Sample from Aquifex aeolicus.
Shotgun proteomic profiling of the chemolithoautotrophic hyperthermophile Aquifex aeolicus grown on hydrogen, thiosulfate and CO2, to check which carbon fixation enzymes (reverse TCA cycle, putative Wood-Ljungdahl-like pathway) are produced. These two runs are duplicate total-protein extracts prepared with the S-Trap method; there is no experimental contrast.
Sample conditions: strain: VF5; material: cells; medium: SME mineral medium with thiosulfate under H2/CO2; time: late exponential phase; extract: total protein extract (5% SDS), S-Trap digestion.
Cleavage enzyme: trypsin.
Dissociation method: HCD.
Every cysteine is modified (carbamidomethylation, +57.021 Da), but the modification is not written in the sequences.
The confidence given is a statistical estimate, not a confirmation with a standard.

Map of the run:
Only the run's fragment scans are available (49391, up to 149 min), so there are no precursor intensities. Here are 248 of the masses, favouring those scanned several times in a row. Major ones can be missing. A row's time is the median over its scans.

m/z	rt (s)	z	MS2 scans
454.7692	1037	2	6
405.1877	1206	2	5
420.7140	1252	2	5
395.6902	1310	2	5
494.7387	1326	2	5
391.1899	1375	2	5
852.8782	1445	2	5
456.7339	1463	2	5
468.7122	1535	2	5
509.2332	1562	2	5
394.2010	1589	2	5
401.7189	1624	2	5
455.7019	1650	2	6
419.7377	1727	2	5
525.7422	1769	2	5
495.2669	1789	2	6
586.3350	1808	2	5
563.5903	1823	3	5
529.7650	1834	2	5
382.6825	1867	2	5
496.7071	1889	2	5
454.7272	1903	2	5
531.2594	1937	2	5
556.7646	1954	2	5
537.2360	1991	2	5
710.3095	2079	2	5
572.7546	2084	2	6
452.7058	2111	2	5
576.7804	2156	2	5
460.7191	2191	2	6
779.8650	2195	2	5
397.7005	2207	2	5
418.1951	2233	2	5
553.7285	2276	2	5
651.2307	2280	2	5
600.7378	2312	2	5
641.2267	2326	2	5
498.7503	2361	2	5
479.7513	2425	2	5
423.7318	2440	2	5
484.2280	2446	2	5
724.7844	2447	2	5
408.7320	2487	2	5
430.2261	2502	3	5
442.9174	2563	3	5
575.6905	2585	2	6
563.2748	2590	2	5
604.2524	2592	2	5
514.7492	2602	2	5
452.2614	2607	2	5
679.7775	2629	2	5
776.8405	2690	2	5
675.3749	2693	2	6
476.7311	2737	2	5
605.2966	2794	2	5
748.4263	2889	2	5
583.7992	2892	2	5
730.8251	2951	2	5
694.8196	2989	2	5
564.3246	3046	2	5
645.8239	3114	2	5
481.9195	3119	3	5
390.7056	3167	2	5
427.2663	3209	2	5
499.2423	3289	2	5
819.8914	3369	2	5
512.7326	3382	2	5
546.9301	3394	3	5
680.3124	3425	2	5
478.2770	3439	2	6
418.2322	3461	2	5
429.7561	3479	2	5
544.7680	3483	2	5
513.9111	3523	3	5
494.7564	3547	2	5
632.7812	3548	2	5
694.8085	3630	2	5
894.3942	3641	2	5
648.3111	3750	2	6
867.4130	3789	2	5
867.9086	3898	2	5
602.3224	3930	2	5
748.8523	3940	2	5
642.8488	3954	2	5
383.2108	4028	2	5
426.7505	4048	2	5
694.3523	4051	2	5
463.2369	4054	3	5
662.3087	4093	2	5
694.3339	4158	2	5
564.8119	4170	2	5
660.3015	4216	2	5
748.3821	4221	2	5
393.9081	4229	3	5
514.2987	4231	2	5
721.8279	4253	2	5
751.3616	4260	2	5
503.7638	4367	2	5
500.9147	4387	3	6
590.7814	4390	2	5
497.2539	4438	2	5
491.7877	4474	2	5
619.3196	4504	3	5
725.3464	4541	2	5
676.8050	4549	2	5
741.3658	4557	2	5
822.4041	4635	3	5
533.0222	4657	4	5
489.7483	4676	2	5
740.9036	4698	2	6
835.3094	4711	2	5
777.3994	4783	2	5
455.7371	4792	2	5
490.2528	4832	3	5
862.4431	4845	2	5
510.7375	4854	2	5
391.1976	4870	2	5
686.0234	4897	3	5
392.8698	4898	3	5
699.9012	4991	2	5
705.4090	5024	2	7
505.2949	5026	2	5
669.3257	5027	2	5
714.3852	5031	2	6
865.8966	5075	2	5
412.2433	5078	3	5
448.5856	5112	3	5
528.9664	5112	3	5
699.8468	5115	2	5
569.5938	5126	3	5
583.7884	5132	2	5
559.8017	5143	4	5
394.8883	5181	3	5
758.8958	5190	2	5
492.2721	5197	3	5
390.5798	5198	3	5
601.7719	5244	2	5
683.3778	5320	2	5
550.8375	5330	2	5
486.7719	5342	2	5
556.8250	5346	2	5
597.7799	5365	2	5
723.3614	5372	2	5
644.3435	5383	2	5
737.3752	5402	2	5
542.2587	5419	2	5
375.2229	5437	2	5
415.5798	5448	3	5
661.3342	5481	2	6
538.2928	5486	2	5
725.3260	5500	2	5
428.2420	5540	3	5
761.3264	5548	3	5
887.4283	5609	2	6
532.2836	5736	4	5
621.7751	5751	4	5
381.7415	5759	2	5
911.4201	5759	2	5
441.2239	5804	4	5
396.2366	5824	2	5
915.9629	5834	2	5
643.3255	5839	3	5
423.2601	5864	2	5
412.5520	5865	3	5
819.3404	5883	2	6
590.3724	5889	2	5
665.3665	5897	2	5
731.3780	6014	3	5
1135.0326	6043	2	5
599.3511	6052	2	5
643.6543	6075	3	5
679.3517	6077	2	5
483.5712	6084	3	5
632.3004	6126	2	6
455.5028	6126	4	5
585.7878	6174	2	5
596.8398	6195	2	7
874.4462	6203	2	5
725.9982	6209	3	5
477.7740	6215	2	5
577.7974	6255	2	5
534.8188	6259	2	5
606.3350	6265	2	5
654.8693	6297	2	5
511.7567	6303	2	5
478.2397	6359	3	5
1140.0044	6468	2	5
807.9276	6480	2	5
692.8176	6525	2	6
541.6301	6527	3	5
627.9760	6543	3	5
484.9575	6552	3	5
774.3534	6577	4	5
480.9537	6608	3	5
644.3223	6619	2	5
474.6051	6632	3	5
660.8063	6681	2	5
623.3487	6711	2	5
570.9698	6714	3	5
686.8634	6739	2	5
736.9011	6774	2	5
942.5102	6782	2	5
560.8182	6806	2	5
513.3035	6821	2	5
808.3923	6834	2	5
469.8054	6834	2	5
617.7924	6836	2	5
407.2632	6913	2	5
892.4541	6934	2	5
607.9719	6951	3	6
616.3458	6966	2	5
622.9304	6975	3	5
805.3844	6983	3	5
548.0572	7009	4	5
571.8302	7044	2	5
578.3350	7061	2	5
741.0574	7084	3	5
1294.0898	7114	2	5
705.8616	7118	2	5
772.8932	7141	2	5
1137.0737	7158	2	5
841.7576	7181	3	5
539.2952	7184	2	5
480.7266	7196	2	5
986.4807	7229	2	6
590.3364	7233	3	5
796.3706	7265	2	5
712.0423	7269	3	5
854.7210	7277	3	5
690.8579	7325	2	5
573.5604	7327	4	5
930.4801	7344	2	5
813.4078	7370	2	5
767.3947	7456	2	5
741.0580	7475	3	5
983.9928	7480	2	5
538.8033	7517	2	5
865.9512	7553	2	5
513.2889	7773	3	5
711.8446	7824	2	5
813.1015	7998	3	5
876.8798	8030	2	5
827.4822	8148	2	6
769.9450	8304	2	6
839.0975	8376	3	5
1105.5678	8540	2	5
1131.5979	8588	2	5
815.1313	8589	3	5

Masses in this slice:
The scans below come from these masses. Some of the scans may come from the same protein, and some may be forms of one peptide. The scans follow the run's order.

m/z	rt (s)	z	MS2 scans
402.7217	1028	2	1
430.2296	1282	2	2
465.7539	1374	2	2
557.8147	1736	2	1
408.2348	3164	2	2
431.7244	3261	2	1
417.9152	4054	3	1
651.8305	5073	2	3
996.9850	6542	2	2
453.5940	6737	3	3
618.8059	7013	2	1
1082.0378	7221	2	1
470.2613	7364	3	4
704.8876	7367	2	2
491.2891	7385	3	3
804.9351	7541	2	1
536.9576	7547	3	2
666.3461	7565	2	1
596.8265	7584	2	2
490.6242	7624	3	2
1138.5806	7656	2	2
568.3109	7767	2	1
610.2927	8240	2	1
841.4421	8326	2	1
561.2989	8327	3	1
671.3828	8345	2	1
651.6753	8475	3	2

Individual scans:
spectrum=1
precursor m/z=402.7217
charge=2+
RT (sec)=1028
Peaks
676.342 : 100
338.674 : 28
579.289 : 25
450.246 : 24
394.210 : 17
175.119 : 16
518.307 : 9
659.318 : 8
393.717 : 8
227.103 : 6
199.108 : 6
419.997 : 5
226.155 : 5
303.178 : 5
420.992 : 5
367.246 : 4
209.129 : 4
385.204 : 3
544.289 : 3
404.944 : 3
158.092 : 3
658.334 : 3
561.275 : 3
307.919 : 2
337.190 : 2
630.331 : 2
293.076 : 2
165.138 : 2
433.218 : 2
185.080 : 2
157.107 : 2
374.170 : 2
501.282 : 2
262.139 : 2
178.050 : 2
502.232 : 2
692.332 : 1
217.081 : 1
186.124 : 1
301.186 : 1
Peptide: KPEFGAR - 99%
Source protein: ATP-dependent Clp protease (clpC, O67325)
Peak annotations: {"y1": 175.12, "y3": 303.18, "y4": 450.25, "y5": 579.29, "y6": 676.34, "y6^2+": 338.67, "b2": 226.16, "b6": 630.33, "y1-H2O": 157.11, "y1-NH3": 158.09, "y4-NH3": 433.22, "y5-H2O": 561.28, "y6-H2O": 658.33, "y6-NH3": 659.32, "b2-NH3": 209.13, "b3-H2O": 337.19, "parent-H2O^2+": 393.72, "parent-NH3^2+": 394.21, "internal PE-CO": 199.11, "internal PE": 227.10, "internal PEF": 374.17, "internal PEFGA": 502.23}

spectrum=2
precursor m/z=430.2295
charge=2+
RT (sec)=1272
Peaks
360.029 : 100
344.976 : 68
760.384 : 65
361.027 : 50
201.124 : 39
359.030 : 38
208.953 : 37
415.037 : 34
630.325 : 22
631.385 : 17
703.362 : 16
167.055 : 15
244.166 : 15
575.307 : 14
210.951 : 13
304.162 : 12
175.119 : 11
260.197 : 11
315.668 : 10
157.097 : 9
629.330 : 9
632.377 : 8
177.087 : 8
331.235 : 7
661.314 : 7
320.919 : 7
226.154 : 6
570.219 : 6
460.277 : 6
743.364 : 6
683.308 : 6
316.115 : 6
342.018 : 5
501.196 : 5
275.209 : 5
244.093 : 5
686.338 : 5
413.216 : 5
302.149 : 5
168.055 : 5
Peptide: VGQDEAIK - 99%
Source protein: ATP-dependent Clp protease (clpC, O67325)
Peak annotations: {"y2": 260.20, "y3": 331.24, "y4": 460.28, "y5": 575.31, "y6": 703.36, "y7": 760.38, "b2": 157.10, "y6-NH3": 686.34, "y7-NH3": 743.36}

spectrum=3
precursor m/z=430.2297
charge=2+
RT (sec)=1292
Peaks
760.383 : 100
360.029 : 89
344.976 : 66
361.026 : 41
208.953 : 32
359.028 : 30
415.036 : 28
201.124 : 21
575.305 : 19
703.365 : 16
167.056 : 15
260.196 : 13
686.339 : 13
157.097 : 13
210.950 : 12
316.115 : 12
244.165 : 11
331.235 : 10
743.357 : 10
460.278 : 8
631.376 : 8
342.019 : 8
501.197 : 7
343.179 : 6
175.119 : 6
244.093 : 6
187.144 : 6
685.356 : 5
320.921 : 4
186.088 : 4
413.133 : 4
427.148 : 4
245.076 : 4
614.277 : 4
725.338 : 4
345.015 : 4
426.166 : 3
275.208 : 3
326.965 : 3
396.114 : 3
Same precursor as scan 2 and at about the same time. The peaks in common include scan 2's b2, y2, y3, y4, y5, y6 and y7.
Peptide: VGQDEAIK - 99%
Source protein: ATP-dependent Clp protease (clpC, O67325)
Peak annotations: {"y2": 260.20, "y3": 331.24, "y4": 460.28, "y5": 575.31, "y6": 703.37, "y7": 760.38, "b2": 157.10, "y6-H2O": 685.36, "y6-NH3": 686.34, "y6-H2O^2+": 343.18, "y7-NH3": 743.36, "internal DEA": 316.12}

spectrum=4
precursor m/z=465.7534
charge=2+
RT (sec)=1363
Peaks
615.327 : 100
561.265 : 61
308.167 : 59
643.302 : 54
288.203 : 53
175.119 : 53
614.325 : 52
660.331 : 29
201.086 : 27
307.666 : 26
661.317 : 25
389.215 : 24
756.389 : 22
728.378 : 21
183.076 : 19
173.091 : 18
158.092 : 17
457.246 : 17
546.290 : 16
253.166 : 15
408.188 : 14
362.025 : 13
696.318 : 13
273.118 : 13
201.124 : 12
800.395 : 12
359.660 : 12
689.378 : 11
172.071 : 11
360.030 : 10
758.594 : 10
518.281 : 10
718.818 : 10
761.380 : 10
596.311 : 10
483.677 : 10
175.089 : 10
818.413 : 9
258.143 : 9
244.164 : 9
Peptide: IRDEELR - 95%
Source protein: ATP-dependent Clp protease (clpC, O67325)
Peak annotations: {"y1": 175.12, "y2": 288.20, "y4": 546.29, "y5": 661.32, "b5": 643.30, "b6": 756.39, "y1-NH3": 158.09, "y6-NH3": 800.40, "b2-NH3": 253.17, "parent-NH3^2+": 457.25}

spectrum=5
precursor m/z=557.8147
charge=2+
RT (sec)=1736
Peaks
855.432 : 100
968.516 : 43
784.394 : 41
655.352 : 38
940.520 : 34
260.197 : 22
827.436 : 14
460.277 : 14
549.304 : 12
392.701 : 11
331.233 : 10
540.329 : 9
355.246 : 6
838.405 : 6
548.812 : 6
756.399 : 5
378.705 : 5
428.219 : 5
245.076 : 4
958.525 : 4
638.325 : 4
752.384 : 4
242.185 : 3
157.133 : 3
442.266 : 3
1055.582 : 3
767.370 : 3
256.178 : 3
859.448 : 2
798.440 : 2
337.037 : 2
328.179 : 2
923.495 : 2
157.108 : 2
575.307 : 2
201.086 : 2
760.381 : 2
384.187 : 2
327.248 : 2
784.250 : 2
Compared with scan 3, the neutral mass is about 255.17 Da heavier. Shared peaks include scan 3's y2, y3, y4, y5 and y7. Shifted by that mass: that scan's y6 to 958.53 (y9 here).
Peptide: RVVGQDEAIK - 99%
Source protein: ATP-dependent Clp protease (clpC, O67325)
Peak annotations: {"y2": 260.20, "y3": 331.23, "y4": 460.28, "y5": 575.31, "y7": 760.38, "y8": 859.45, "y9": 958.53, "b2": 256.18, "b3": 355.25, "b5": 540.33, "b6": 655.35, "b6^2+": 328.18, "b7": 784.39, "b7^2+": 392.70, "b8": 855.43, "b8^2+": 428.22, "b9": 968.52, "y2-H2O": 242.19, "y4-H2O": 442.27, "y9-H2O": 940.52, "b6-NH3": 638.33, "b7-NH3": 767.37, "b7-NH3^2+": 384.19, "b8-NH3": 838.41, "a3": 327.25, "a7": 756.40, "a8": 827.44, "parent-H2O^2+": 548.81, "parent-NH3^2+": 549.30, "internal EA": 201.09, "internal DE": 245.08}

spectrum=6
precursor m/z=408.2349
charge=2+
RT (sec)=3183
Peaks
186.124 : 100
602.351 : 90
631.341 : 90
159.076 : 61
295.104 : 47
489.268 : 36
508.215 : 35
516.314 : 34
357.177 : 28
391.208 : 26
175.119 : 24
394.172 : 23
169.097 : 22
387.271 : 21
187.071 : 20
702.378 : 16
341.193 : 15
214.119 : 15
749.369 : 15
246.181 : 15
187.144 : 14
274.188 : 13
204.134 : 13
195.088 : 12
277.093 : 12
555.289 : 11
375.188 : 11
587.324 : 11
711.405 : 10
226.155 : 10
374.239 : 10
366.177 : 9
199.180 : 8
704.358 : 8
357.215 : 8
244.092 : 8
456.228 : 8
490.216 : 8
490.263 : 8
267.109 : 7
Peptide: NVLDQVK - 95%
Source protein: ATP-dependent Clp protease (clpC, O67325)
Peak annotations: {"y2": 246.18, "y3": 374.24, "y4": 489.27, "y5": 602.35, "b2": 214.12, "y3-NH3": 357.22, "a2": 186.12, "internal LDQ": 357.18}

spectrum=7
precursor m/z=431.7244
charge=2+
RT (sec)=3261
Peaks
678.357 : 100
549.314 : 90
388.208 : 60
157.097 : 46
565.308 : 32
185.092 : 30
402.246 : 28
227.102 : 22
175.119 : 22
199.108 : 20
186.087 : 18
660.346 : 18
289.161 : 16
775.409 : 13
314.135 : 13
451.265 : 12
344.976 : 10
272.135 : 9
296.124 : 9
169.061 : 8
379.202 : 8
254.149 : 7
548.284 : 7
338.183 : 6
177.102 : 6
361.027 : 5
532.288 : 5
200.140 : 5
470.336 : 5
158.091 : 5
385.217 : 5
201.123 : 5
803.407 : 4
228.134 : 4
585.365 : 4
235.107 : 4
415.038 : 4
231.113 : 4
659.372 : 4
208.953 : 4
Peptide: SPEFLNR - 99%
Source protein: ATP-dependent Clp protease (clpC, O67325)
Peak annotations: {"y1": 175.12, "y2": 289.16, "y3": 402.25, "y4": 549.31, "y5": 678.36, "y6": 775.41, "y6^2+": 388.21, "b2": 185.09, "b3": 314.14, "y1-NH3": 158.09, "y2-NH3": 272.14, "y3-NH3": 385.22, "y4-NH3": 532.29, "y5-H2O": 660.35, "y6-H2O^2+": 379.20, "b3-H2O": 296.12, "a2": 157.10, "internal PE-CO": 199.11, "internal LN-CO": 200.14, "internal PE": 227.10, "internal LN": 228.13}

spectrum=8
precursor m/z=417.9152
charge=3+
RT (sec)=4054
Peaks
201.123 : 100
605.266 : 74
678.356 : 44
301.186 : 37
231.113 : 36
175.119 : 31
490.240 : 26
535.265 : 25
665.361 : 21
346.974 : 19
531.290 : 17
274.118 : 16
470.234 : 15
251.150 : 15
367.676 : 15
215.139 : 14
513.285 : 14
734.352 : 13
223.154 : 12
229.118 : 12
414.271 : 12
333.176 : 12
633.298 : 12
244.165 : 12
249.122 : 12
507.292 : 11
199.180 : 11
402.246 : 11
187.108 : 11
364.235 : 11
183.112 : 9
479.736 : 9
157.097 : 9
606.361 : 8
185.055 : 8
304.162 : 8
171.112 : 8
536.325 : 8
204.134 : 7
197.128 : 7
Peptide: LLHIEEELKK - 90%
Source protein: ATP-dependent Clp protease (clpC, O67325)
Peak annotations: {"y8^2+": 513.29, "b3": 364.24, "b5": 606.36, "a2": 199.18}

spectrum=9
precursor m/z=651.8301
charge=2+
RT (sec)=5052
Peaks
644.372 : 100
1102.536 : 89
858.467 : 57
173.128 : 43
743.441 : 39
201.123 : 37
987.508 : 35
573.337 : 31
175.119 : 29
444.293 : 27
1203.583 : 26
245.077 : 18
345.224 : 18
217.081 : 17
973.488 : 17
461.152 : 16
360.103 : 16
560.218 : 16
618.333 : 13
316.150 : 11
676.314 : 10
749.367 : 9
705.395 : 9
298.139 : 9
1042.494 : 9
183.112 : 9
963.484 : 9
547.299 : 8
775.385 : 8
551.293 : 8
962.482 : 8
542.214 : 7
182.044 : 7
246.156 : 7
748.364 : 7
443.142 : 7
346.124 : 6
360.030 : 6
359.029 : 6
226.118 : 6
Peptide: VTDEDVAEVVAR - 99%
Source protein: ATP-dependent Clp protease (clpC, O67325)
Peak annotations: {"y1": 175.12, "y2": 246.16, "y3": 345.22, "y4": 444.29, "y5": 573.34, "y6": 644.37, "y7": 743.44, "y8": 858.47, "y9": 987.51, "y10": 1102.54, "y11": 1203.58, "b2": 201.12, "b3": 316.15, "b5": 560.22, "b2-H2O": 183.11, "b3-H2O": 298.14, "b5-H2O": 542.21, "a2": 173.13, "internal TD": 217.08, "internal DE": 245.08, "internal TDE": 346.12, "internal DED": 360.10, "internal TDED": 461.15}

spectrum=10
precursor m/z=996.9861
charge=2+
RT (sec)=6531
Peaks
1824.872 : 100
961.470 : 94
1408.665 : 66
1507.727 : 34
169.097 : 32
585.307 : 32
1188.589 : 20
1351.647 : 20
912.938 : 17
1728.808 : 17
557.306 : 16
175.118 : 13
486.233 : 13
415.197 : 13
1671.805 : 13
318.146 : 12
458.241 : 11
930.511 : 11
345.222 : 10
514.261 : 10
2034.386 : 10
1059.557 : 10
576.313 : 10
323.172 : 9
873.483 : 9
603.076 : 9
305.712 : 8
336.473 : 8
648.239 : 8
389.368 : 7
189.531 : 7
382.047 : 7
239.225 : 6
Peptide: APPGYVGYEEGGQLTEAVR - 99%
Source protein: ATP-dependent Clp protease (clpC, O67325)
Peak annotations: {"y1": 175.12, "y3": 345.22, "y8": 873.48, "y9": 930.51, "y10": 1059.56, "y11": 1188.59, "y12": 1351.65, "y13": 1408.67, "y14": 1507.73, "y17": 1824.87, "y17^2+": 912.94, "y18^2+": 961.47, "b2": 169.10, "b4": 323.17, "b5": 486.23, "b6": 585.31, "y5-H2O": 557.31, "a5": 458.24, "internal PGY": 318.15, "internal PPGY": 415.20}

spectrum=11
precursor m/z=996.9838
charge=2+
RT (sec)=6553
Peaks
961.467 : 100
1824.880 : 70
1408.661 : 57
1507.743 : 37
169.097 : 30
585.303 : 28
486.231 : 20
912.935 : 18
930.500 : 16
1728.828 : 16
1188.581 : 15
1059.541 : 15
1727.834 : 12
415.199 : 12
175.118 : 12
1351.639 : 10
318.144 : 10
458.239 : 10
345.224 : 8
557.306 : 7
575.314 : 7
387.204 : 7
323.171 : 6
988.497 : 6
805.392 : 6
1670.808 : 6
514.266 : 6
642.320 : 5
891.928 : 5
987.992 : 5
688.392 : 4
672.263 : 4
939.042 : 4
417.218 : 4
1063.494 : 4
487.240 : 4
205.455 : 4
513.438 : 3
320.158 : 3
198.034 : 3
Same precursor as scan 10 and at about the same time. Recurring here: that scan's y10, y11, y12, y13, y14, y17, y17^2+ and y18^2+.
Peptide: APPGYVGYEEGGQLTEAVR - 99%
Source protein: ATP-dependent Clp protease (clpC, O67325)
Peak annotations: {"y1": 175.12, "y3": 345.22, "y5": 575.31, "y6": 688.39, "y9": 930.50, "y10": 1059.54, "y11": 1188.58, "y12": 1351.64, "y13": 1408.66, "y14": 1507.74, "y15": 1670.81, "y16": 1727.83, "y17": 1824.88, "y17^2+": 912.94, "y18^2+": 961.47, "b2": 169.10, "b4": 323.17, "b5": 486.23, "b6": 585.30, "b7": 642.32, "b8": 805.39, "b10": 1063.49, "y5-H2O": 557.31, "a5": 458.24, "parent-H2O^2+": 987.99, "internal PGY": 318.14, "internal GYV": 320.16, "internal PPGY": 415.20, "internal PPGYV": 514.27, "parent-H2O^2+ isotope": 988.50, "y16 isotope": 1728.83}

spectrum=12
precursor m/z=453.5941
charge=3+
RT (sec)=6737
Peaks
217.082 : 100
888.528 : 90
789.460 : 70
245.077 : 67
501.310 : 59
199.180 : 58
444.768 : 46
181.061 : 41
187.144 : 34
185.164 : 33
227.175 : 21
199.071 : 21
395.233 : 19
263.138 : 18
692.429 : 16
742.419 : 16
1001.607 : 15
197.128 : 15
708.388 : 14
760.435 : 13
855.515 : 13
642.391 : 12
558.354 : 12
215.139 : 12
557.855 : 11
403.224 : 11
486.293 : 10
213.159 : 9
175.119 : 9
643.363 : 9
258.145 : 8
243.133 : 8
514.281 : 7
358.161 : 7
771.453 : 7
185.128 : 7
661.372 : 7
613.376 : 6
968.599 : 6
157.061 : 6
Peptide: DEIIVFRPLEK - 99%
Source protein: ATP-dependent Clp protease (clpC, O67325)
Peak annotations: {"y4": 486.29, "y5": 642.39, "y6": 789.46, "y6^2+": 395.23, "y7": 888.53, "y7^2+": 444.77, "y8": 1001.61, "y8^2+": 501.31, "y9^2+": 557.86, "b2": 245.08, "b3": 358.16, "y2-H2O": 258.15, "y6-H2O": 771.45, "a2": 217.08, "internal IV-CO": 185.16, "internal II-CO": 199.18, "internal IV": 213.16, "internal EI-CO": 215.14, "internal II": 227.18, "internal EI": 243.13, "y9^2+ isotope": 558.35}

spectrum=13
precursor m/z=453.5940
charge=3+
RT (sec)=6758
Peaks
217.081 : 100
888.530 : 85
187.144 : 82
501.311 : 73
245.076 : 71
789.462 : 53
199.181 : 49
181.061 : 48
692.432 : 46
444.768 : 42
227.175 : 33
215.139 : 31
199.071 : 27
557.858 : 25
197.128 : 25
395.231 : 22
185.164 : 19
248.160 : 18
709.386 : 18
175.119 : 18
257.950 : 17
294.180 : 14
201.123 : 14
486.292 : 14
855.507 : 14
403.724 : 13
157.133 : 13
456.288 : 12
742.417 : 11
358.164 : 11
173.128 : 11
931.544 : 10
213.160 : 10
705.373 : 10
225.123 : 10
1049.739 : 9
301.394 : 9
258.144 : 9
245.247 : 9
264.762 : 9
Same precursor as scan 12 and at about the same time. Recurring here: that scan's b3, y4, y6, y6^2+, y7, y7^2+, y8^2+ and y9^2+.
Peptide: DEIIVFRPLEK - 99%
Source protein: ATP-dependent Clp protease (clpC, O67325)
Peak annotations: {"y4": 486.29, "y6": 789.46, "y6^2+": 395.23, "y7": 888.53, "y7^2+": 444.77, "y8^2+": 501.31, "y9^2+": 557.86, "b2": 245.08, "b3": 358.16, "y2-H2O": 258.14, "a2": 217.08, "internal IV-CO": 185.16, "internal II-CO": 199.18, "internal IV": 213.16, "internal II": 227.18}

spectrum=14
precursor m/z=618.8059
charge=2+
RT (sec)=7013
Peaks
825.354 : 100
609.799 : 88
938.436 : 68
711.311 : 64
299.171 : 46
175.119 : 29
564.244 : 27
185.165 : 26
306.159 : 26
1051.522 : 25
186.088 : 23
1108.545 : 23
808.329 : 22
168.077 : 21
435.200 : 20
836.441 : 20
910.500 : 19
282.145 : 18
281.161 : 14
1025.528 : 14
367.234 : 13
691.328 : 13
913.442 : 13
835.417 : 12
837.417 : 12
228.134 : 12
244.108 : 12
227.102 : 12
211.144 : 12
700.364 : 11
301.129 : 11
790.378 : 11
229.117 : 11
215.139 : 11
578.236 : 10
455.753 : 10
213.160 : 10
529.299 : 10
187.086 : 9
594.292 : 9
Peptide: QGLLNFEEMR - 99%
Source protein: ATP-dependent Clp protease (clpC, O67325)
Peak annotations: {"y1": 175.12, "y2": 306.16, "y3": 435.20, "y4": 564.24, "y5": 711.31, "y6": 825.35, "y7": 938.44, "y8": 1051.52, "y9": 1108.55, "b2": 186.09, "b3": 299.17, "y6-NH3": 808.33, "b2-H2O": 168.08, "b3-H2O": 281.16, "b3-NH3": 282.15, "b8-H2O": 913.44, "parent-H2O^2+": 609.80, "internal LN": 228.13}

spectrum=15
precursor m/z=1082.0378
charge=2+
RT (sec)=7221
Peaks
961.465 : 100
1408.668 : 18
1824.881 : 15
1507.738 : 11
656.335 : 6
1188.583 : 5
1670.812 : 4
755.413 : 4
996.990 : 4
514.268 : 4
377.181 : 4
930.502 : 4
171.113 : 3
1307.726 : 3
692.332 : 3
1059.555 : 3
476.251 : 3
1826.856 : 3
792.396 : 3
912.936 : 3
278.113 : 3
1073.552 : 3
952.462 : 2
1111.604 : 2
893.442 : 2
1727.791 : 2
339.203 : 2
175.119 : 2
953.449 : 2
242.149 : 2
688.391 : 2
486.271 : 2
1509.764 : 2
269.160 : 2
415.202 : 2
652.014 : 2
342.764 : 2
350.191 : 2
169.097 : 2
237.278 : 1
Compared with scan 10, the neutral mass is about 170.10 Da heavier. Recurring here: scan 10's y9, y10, y11, y13, y14, y17, y17^2+ and y18^2+. Shifted by that mass: scan 10's b2 to 339.20 (b4 here), b5 to 656.34 (b7 here), b6 to 755.41 (b8 here).
Peptide: IGAPPGYVGYEEGGQLTEAVR - 99%
Source protein: ATP-dependent Clp protease (clpC, O67325)
Peak annotations: {"y1": 175.12, "y6": 688.39, "y9": 930.50, "y10": 1059.56, "y11": 1188.58, "y13": 1408.67, "y14": 1507.74, "y15": 1670.81, "y16": 1727.79, "y17": 1824.88, "y17^2+": 912.94, "y18^2+": 961.47, "y19^2+": 996.99, "b2": 171.11, "b3": 242.15, "b4": 339.20, "b7": 656.34, "b8": 755.41, "y18-H2O^2+": 952.46, "internal AP": 169.10, "internal GYVG": 377.18, "internal PPGYV": 514.27}

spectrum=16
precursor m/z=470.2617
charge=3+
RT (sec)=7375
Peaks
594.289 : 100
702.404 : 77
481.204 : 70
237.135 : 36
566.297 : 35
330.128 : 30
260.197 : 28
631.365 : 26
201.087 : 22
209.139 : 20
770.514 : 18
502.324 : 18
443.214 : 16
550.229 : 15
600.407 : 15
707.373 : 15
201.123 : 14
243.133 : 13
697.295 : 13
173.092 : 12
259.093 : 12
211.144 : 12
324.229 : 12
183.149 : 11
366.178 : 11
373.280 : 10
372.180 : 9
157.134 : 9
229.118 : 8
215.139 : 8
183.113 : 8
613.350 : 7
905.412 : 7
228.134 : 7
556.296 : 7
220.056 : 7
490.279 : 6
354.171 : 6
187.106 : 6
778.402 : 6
Peptide: HVEDLLAEELIK - 99%
Source protein: ATP-dependent Clp protease (clpC, O67325)
Peak annotations: {"y2": 260.20, "y3": 373.28, "y4": 502.32, "y5": 631.37, "y6": 702.40, "b2": 237.14, "b3": 366.18, "b4": 481.20, "b5": 594.29, "b6": 707.37, "y5-H2O": 613.35, "a2": 209.14, "a5": 566.30, "internal AE-CO": 173.09, "internal AE": 201.09, "internal VE-CO": 201.12, "internal EL-CO": 215.14, "internal VE": 229.12, "internal EL": 243.13, "internal EE": 259.09, "internal AEE": 330.13, "internal LAEE": 443.21}

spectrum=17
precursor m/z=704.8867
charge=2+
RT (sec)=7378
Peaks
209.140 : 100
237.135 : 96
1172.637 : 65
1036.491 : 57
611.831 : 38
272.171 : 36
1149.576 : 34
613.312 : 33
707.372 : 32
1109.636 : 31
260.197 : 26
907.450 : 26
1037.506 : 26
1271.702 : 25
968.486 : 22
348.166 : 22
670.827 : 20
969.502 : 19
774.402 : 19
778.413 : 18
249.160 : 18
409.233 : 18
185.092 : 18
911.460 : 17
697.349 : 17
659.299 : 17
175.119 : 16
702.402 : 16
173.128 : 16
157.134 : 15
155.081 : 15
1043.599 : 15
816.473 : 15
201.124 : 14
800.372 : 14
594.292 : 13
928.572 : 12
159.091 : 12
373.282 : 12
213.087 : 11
The same neutral mass as scan 16, at another charge and at about the same time. Recurring here: that scan's b2, b5, b6, y2, y3 and y6.
Peptide: HVEDLLAEELIK - 99%
Source protein: ATP-dependent Clp protease (clpC, O67325)
Peak annotations: {"y2": 260.20, "y3": 373.28, "y6": 702.40, "y8": 928.57, "y9": 1043.60, "y10": 1172.64, "y11": 1271.70, "b2": 237.14, "b5": 594.29, "b6": 707.37, "b7": 778.41, "b8": 907.45, "b9": 1036.49, "b10": 1149.58, "b3-H2O": 348.17, "a2": 209.14}

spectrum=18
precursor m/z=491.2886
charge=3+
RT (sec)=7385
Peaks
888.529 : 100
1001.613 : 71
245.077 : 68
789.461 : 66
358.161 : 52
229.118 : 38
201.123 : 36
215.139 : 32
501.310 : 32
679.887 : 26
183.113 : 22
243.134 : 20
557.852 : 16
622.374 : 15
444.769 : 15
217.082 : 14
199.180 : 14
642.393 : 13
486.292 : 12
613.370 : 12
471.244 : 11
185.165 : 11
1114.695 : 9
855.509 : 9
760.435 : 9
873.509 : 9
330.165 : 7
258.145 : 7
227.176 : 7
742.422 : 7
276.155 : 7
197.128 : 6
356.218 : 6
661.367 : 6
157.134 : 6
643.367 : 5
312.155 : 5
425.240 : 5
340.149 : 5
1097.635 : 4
Against scan 12, this peptide measures about 113.08 Da heavier. Recurring here: that scan's y4, y5, y6, y7, y7^2+, y8, y8^2+ and y9^2+. Shifted by that mass: scan 12's b2 to 358.16 (b3 here), b3 to 471.24 (b4 here).
Peptide: LDEIIVFRPLEK - 99%
Source protein: ATP-dependent Clp protease (clpC, O67325)
Peak annotations: {"y2": 276.16, "y4": 486.29, "y5": 642.39, "y6": 789.46, "y7": 888.53, "y7^2+": 444.77, "y8": 1001.61, "y8^2+": 501.31, "y9": 1114.70, "y9^2+": 557.85, "y10^2+": 622.37, "y11^2+": 679.89, "b2": 229.12, "b3": 358.16, "b4": 471.24, "y2-H2O": 258.15, "y10-H2O^2+": 613.37, "b3-H2O": 340.15, "a2": 201.12, "a3": 330.17, "internal II-CO": 199.18, "internal EI-CO": 215.14, "internal DE-CO": 217.08, "internal II": 227.18, "internal EI": 243.13, "internal DE": 245.08, "internal EII": 356.22}

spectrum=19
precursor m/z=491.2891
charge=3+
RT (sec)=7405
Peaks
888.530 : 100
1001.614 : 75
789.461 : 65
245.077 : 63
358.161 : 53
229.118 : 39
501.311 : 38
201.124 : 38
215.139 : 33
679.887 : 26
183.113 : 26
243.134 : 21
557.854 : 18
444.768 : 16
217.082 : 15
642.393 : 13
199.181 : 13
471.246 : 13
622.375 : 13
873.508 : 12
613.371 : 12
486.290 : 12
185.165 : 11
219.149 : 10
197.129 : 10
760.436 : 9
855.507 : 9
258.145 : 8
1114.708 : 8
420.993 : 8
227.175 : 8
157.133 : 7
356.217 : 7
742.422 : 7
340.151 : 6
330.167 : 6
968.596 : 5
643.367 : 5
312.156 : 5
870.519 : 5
Same precursor as scan 18 and at about the same time. The peaks in common include that scan's y6, y7, y7^2+, y8, y8^2+, y9^2+, y10^2+ and y11^2+.
Peptide: LDEIIVFRPLEK - 99%
Source protein: ATP-dependent Clp protease (clpC, O67325)
Peak annotations: {"y4": 486.29, "y5": 642.39, "y6": 789.46, "y7": 888.53, "y7^2+": 444.77, "y8": 1001.61, "y8^2+": 501.31, "y9^2+": 557.85, "y10^2+": 622.38, "y11^2+": 679.89, "b2": 229.12, "b3": 358.16, "b4": 471.25, "y2-H2O": 258.15, "y7-H2O": 870.52, "y10-H2O^2+": 613.37, "b3-H2O": 340.15, "a2": 201.12, "a3": 330.17, "internal II-CO": 199.18, "internal EI-CO": 215.14, "internal DE-CO": 217.08, "internal II": 227.18, "internal EI": 243.13, "internal DE": 245.08, "internal EII": 356.22}

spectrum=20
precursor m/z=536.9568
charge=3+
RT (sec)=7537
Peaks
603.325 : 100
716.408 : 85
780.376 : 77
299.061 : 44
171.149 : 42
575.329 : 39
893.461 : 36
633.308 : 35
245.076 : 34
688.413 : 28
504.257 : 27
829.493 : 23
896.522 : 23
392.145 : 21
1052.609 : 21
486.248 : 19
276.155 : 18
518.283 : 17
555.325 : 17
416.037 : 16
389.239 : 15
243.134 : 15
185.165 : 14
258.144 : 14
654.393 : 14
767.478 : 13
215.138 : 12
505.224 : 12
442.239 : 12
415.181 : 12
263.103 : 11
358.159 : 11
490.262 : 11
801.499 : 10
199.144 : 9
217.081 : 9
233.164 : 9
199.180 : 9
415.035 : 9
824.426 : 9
Peptide: RPYSVLLFDEIEK - 99%
Source protein: ATP-dependent Clp protease (clpC, O67325)
Peak annotations: {"y2": 276.16, "y3": 389.24, "y4": 518.28, "y5": 633.31, "y6": 780.38, "y7": 893.46, "b4": 504.26, "b5": 603.33, "b6": 716.41, "b7": 829.49, "y2-H2O": 258.14, "b4-H2O": 486.25, "a5": 575.33, "a6": 688.41, "a7": 801.50, "internal EI-CO": 215.14, "internal DE-CO": 217.08, "internal EI": 243.13, "internal DE": 245.08, "internal FD": 263.10, "internal DEI": 358.16, "internal FDE": 392.15}
Likely interfering peptide: VVDELGVELVLTGHK/3 at m/z 536.64, with b2 199.14, y4 442.24, y5 555.33, y6 654.39, y7 767.48, y8 896.52, y10 1052.61

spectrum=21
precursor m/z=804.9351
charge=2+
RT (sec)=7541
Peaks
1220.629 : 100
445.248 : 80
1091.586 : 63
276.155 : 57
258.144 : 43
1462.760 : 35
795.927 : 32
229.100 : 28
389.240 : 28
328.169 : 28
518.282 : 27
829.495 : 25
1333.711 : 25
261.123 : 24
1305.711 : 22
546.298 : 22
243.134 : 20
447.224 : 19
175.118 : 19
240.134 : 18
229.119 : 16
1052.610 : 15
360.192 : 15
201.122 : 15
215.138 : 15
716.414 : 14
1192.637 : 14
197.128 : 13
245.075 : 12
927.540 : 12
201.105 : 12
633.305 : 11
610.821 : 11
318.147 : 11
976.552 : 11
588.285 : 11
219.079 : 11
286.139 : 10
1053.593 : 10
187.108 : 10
The same neutral mass as scan 20, in a different charge state and at about the same time. Shared peaks include scan 20's b6, b7, y2, y3, y4 and y5.
Peptide: RPYSVLLFDEIEK - 99%
Source protein: ATP-dependent Clp protease (clpC, O67325)
Peak annotations: {"y2": 276.16, "y3": 389.24, "y4": 518.28, "y5": 633.31, "y10": 1192.64, "b6": 716.41, "b7": 829.50, "b8": 976.55, "b9": 1091.59, "b9^2+": 546.30, "b10": 1220.63, "b10^2+": 610.82, "b11": 1333.71, "b12": 1462.76, "y2-H2O": 258.14, "a11": 1305.71, "parent-H2O^2+": 795.93, "internal SV": 187.11, "internal EI-CO": 215.14, "internal EI": 243.13, "internal DE": 245.08, "internal PY": 261.12, "internal PYSV": 447.22}

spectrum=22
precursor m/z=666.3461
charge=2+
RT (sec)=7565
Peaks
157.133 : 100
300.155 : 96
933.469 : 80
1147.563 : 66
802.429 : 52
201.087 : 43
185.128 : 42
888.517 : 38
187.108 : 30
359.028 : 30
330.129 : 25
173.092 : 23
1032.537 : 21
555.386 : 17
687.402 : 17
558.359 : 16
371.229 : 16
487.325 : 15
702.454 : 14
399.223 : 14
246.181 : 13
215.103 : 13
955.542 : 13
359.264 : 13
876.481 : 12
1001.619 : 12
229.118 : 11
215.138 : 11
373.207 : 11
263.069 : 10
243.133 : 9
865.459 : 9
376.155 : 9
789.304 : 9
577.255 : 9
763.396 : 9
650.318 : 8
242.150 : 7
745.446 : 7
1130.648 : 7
Peptide: AIDVMDEAGALVK - 99%
Source protein: ATP-dependent Clp protease (clpC, O67325)
Peak annotations: {"y2": 246.18, "y3": 359.26, "y5": 487.33, "y6": 558.36, "y7": 687.40, "y8": 802.43, "y9": 933.47, "y10": 1032.54, "y11": 1147.56, "b2": 185.13, "b3": 300.16, "b4": 399.22, "a2": 157.13, "a4": 371.23, "internal EA-CO": 173.09, "internal EA": 201.09, "internal ID": 229.12, "internal GAL": 242.15}
Likely interfering peptide: VDLELLYNPEK/2 at m/z 666.86, with b2 215.10, y3 373.21, y5 650.32, y6 763.40, y7 876.48

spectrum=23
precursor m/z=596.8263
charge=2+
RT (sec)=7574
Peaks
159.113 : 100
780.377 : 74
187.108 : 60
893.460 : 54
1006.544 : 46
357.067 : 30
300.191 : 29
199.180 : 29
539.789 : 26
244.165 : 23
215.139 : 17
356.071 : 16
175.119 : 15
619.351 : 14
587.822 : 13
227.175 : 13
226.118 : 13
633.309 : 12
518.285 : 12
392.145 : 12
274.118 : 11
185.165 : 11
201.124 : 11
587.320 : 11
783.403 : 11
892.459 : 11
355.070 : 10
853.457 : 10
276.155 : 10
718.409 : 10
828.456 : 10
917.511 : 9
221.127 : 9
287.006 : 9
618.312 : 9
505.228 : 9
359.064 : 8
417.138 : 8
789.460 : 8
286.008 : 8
Relative to scan 20, the neutral mass is about 416.21 Da lighter. The peaks in common include scan 20's y2, y4, y5, y6 and y7. Shifted by that mass: that scan's b6 to 300.19 (b3 here).
Peptide: SVLLFDEIEK - 99%
Source protein: ATP-dependent Clp protease (clpC, O67325)
Peak annotations: {"y2": 276.16, "y4": 518.29, "y5": 633.31, "y6": 780.38, "y7": 893.46, "y8": 1006.54, "b2": 187.11, "b3": 300.19, "a2": 159.11, "parent-H2O^2+": 587.82, "internal LL-CO": 199.18, "internal LL": 227.18, "internal FDE": 392.15, "internal LFDE": 505.23}

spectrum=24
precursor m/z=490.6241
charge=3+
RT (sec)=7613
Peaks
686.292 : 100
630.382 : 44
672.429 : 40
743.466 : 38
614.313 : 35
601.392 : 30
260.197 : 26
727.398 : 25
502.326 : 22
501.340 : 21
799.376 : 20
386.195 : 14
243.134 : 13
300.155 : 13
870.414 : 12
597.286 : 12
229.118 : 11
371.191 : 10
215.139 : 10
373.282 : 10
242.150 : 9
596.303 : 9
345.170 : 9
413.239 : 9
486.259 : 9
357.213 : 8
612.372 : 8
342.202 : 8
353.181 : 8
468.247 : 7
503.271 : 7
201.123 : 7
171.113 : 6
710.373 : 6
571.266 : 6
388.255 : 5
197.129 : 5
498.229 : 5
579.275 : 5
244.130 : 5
Peptide: KDIEQILELQLK - 99%
Source protein: ATP-dependent Clp protease (clpC, O67325)
Peak annotations: {"y2": 260.20, "y3": 388.26, "y4": 501.34, "y5": 630.38, "y6": 743.47, "b2": 244.13, "b3": 357.21, "b4": 486.26, "b5": 614.31, "b6": 727.40, "y5-H2O": 612.37, "b4-H2O": 468.25, "b5-H2O": 596.30, "b5-NH3": 597.29, "b6-NH3": 710.37, "internal IEQ-H2O": 353.18, "internal IEQ": 371.19}
Likely interfering peptide: GMRPEDIAVEILK/3 at m/z 490.94, with b3 345.17, y3 373.28, y4 502.33, b5 571.27, y5 601.39, y6 672.43, b6 686.29, b7 799.38, b8 870.41

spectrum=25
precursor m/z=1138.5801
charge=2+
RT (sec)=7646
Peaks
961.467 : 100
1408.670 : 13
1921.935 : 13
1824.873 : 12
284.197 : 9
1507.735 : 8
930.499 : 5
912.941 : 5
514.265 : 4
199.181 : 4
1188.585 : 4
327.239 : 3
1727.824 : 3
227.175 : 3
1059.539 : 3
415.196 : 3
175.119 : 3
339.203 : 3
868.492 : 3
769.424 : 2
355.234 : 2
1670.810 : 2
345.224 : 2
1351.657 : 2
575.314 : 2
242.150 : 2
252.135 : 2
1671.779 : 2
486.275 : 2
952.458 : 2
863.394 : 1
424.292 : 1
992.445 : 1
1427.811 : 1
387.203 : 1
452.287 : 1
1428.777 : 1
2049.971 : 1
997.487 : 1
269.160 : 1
Relative to scan 15, this peptide measures about 113.08 Da heavier. Recurring here: scan 15's y11, y13, y14, y15, y16, y17, y17^2+ and y18^2+. Moved by the same mass: scan 15's b2 to 284.20 (b3 here), b3 to 355.23 (b4 here), b4 to 452.29 (b5 here), b7 to 769.42 (b8 here), b8 to 868.49 (b9 here).
Peptide: LIGAPPGYVGYEEGGQLTEAVR - 99%
Source protein: ATP-dependent Clp protease (clpC, O67325)
Peak annotations: {"y1": 175.12, "y3": 345.22, "y5": 575.31, "y9": 930.50, "y10": 1059.54, "y11": 1188.59, "y12": 1351.66, "y13": 1408.67, "y14": 1507.74, "y15": 1670.81, "y16": 1727.82, "y17": 1824.87, "y17^2+": 912.94, "y18": 1921.94, "y18^2+": 961.47, "y20": 2049.97, "b2": 227.18, "b3": 284.20, "b4": 355.23, "b5": 452.29, "b8": 769.42, "b9": 868.49, "y18-H2O^2+": 952.46, "a2": 199.18, "a4": 327.24, "a5": 424.29, "internal QL": 242.15, "internal PPG": 252.14, "internal IGAP": 339.20, "internal PPGY": 415.20, "internal PPGYV": 514.27}

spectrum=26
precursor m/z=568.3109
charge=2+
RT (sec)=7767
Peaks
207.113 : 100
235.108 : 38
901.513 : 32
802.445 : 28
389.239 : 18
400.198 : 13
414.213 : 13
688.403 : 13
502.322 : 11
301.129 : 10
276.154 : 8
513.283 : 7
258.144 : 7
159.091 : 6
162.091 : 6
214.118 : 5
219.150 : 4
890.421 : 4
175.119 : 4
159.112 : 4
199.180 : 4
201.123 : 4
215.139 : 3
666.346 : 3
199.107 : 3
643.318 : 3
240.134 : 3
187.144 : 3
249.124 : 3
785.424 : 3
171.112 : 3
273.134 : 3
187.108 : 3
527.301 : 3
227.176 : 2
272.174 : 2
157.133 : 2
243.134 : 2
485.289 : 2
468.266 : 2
Peptide: SFVNWIIEK - 99%
Source protein: ATP-dependent Clp protease (clpC, O67325)
Peak annotations: {"y2": 276.15, "y3": 389.24, "y4": 502.32, "y5": 688.40, "y6": 802.45, "y7": 901.51, "b2": 235.11, "y2-H2O": 258.14, "y6-NH3": 785.42, "a2": 207.11, "internal II-CO": 199.18, "internal VN": 214.12, "internal IE-CO": 215.14, "internal II": 227.18, "internal IE": 243.13, "internal NW-CO": 273.13, "internal NW": 301.13, "internal VNW": 400.20, "internal NWI": 414.21, "internal VNWI": 513.28, "internal NWII": 527.30, "immonium W": 159.09}

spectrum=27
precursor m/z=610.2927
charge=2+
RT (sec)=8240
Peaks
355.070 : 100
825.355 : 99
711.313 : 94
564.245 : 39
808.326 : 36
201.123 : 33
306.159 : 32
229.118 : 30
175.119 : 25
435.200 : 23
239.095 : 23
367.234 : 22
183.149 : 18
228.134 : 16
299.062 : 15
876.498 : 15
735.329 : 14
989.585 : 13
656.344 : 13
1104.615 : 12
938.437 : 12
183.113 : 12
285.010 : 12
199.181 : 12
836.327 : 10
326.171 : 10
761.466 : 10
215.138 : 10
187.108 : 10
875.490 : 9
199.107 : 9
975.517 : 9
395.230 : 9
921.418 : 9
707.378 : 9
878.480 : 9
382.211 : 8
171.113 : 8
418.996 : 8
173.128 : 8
Compared with scan 14, the neutral mass is about 17.03 Da lighter. The peaks in common include scan 14's y1, y2, y3, y4, y5, y6 and y7.
Peptide: (pyro)-QGLLNFEEMR - 99%
Source protein: ATP-dependent Clp protease (clpC, O67325)
Peak annotations: {"y1": 175.12, "y2": 306.16, "y3": 435.20, "y4": 564.25, "y5": 711.31, "y6": 825.36, "y7": 938.44, "b4": 395.23, "b6": 656.34, "y6-NH3": 808.33, "y7-NH3": 921.42, "a4": 367.23, "internal GL": 171.11, "internal LN": 228.13}

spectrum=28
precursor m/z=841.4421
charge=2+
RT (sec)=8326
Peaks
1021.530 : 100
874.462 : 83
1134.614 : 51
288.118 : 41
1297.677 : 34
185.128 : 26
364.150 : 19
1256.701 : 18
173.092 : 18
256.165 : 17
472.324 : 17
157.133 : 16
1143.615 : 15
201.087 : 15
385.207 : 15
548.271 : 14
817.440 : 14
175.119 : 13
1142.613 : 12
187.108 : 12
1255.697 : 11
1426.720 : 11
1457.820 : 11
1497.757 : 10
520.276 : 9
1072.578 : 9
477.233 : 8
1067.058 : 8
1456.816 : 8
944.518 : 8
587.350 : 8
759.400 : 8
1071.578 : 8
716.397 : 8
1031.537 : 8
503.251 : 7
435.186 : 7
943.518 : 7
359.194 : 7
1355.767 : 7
Peptide: ALAEYLFGTEDALIR - 99%
Source protein: ATP-dependent Clp protease (clpC, O67325)
Peak annotations: {"y1": 175.12, "y4": 472.32, "y5": 587.35, "y6": 716.40, "y7": 817.44, "y8": 874.46, "y9": 1021.53, "y10": 1134.61, "y11": 1297.68, "y12": 1426.72, "y13": 1497.76, "b2": 185.13, "b3": 256.17, "b4": 385.21, "b5": 548.27, "a2": 157.13, "a5": 520.28, "internal AE-CO": 173.09, "internal AE": 201.09, "internal GTE": 288.12, "internal AEY": 364.15, "internal FGTE": 435.19, "internal LAEY": 477.23}

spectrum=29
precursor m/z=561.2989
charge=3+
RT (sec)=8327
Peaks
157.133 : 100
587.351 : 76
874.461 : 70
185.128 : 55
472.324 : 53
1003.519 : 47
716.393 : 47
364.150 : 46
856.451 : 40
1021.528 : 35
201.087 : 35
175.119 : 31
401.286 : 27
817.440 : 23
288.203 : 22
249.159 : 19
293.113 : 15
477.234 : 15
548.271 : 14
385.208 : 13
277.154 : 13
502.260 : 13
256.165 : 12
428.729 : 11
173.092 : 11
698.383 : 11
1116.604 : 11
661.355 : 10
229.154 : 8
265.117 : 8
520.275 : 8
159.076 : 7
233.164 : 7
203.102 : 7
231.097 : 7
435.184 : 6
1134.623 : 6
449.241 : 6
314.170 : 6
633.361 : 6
The same neutral mass as scan 28, at another charge and at about the same time. Recurring here: that scan's y1, y4, y5, y6, y7, y8, y9 and y10.
Peptide: ALAEYLFGTEDALIR - 99%
Source protein: ATP-dependent Clp protease (clpC, O67325)
Peak annotations: {"y1": 175.12, "y2": 288.20, "y3": 401.29, "y4": 472.32, "y5": 587.35, "y6": 716.39, "y7": 817.44, "y8": 874.46, "y9": 1021.53, "y10": 1134.62, "b2": 185.13, "b3": 256.17, "b4": 385.21, "b5": 548.27, "b6": 661.36, "y6-H2O": 698.38, "y8-H2O": 856.45, "y8-H2O^2+": 428.73, "y9-H2O": 1003.52, "y9-H2O^2+": 502.26, "y10-H2O": 1116.60, "a2": 157.13, "a5": 520.28, "a6": 633.36, "internal GT": 159.08, "internal AE-CO": 173.09, "internal AE": 201.09, "internal TE-CO": 203.10, "internal TE": 231.10, "internal YL-CO": 249.16, "internal EY-CO": 265.12, "internal YL": 277.15, "internal EY": 293.11, "internal LAE": 314.17, "internal AEY": 364.15, "internal FGTE": 435.18, "internal LAEY": 477.23}

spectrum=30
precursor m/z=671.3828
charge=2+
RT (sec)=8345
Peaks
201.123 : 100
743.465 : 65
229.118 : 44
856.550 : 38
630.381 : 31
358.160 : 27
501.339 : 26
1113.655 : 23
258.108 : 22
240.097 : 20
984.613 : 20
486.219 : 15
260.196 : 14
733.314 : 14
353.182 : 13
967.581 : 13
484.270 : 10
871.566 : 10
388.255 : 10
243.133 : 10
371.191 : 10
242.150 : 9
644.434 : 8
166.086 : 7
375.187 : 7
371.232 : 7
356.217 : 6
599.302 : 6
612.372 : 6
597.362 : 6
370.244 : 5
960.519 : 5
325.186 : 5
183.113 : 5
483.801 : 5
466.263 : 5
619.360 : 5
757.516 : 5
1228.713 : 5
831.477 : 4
Against scan 24, the neutral mass is about 128.10 Da lighter. The peaks in common include scan 24's y2, y3, y4, y5 and y6. Moved by the same mass: scan 24's b3 to 229.12 (b2 here), b4 to 358.16 (b3 here), b5 to 486.22 (b4 here), b6 to 599.30 (b5 here).
Peptide: DIEQILELQLK - 99%
Source protein: ATP-dependent Clp protease (clpC, O67325)
Peak annotations: {"y2": 260.20, "y3": 388.26, "y4": 501.34, "y5": 630.38, "y6": 743.47, "y7": 856.55, "y8": 984.61, "y9": 1113.66, "b2": 229.12, "b3": 358.16, "b4": 486.22, "b5": 599.30, "y3-H2O": 370.24, "y3-NH3": 371.23, "y5-H2O": 612.37, "y8-NH3": 967.58, "y8-H2O^2+": 483.80, "a2": 201.12, "internal EQ-H2O": 240.10, "internal QI": 242.15, "internal IE": 243.13, "internal EQ": 258.11, "internal IEQ-H2O": 353.18, "internal ILE": 356.22, "internal IEQ": 371.19}

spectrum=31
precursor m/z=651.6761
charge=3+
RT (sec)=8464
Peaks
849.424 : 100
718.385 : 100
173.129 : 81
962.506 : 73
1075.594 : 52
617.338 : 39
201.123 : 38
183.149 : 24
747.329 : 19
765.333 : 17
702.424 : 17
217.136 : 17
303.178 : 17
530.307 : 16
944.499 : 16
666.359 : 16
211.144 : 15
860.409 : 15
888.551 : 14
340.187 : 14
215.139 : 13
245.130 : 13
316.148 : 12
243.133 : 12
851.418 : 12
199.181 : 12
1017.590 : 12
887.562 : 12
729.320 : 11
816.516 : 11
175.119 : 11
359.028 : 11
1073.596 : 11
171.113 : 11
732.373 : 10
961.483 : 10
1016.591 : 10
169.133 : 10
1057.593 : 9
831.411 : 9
Peptide: TVDFSNTIIIMTSNLGAR - 99%
Source protein: ATP-dependent Clp protease (clpC, O67325)
Peak annotations: {"y1": 175.12, "y3": 303.18, "y5": 530.31, "y6": 617.34, "y7": 718.39, "y8": 849.42, "y9": 962.51, "y10": 1075.59, "b2": 201.12, "b3": 316.15, "y8-H2O": 831.41, "y9-H2O": 944.50, "b7-H2O": 747.33, "b8-H2O": 860.41, "a2": 173.13, "internal LG": 171.11, "internal TI": 215.14, "internal IM-CO": 217.14, "internal IM": 245.13}

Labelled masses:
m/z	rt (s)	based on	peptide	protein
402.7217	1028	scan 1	KPEFGAR	clpC
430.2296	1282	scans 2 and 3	VGQDEAIK	clpC
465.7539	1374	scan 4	IRDEELR	clpC
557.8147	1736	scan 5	RVVGQDEAIK	clpC
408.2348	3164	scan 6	NVLDQVK	clpC
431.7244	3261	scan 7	SPEFLNR	clpC
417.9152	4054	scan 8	LLHIEEELKK	clpC
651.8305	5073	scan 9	VTDEDVAEVVAR	clpC
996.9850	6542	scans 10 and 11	APPGYVGYEEGGQLTEAVR	clpC
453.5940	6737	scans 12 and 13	DEIIVFRPLEK	clpC
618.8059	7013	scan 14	QGLLNFEEMR	clpC
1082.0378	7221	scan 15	IGAPPGYVGYEEGGQLTEAVR	clpC
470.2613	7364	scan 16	HVEDLLAEELIK	clpC
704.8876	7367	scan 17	HVEDLLAEELIK	clpC
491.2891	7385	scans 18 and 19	LDEIIVFRPLEK	clpC
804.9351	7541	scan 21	RPYSVLLFDEIEK	clpC
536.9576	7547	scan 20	RPYSVLLFDEIEK	clpC
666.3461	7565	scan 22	AIDVMDEAGALVK	clpC
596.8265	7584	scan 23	SVLLFDEIEK	clpC
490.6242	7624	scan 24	KDIEQILELQLK	clpC
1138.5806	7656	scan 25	LIGAPPGYVGYEEGGQLTEAVR	clpC
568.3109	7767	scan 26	SFVNWIIEK	clpC
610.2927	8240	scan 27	(pyro)-QGLLNFEEMR	clpC
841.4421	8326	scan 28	ALAEYLFGTEDALIR	clpC
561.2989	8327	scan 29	ALAEYLFGTEDALIR	clpC
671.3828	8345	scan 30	DIEQILELQLK	clpC
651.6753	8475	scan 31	TVDFSNTIIIMTSNLGAR	clpC

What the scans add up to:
- Scans 1, 2, 3, 4, 5, 6, 7, 8, 9, 10, 11, 12, 13, 14, 15, 16, 17, 18, 19, 20, 21, 22, 23, 24, 25, 26, 27, 28, 29, 30 and 31: 23 peptides of ATP-dependent Clp protease (clpC, O67325). These scans cover residues 384-396, 435-441, 464-475, 492-511, 550-564, 579-600, 602-614, 639-656, 669-678, 680-686, 690-720, 738-746, 749-755 and 764-775 of its 810 residues.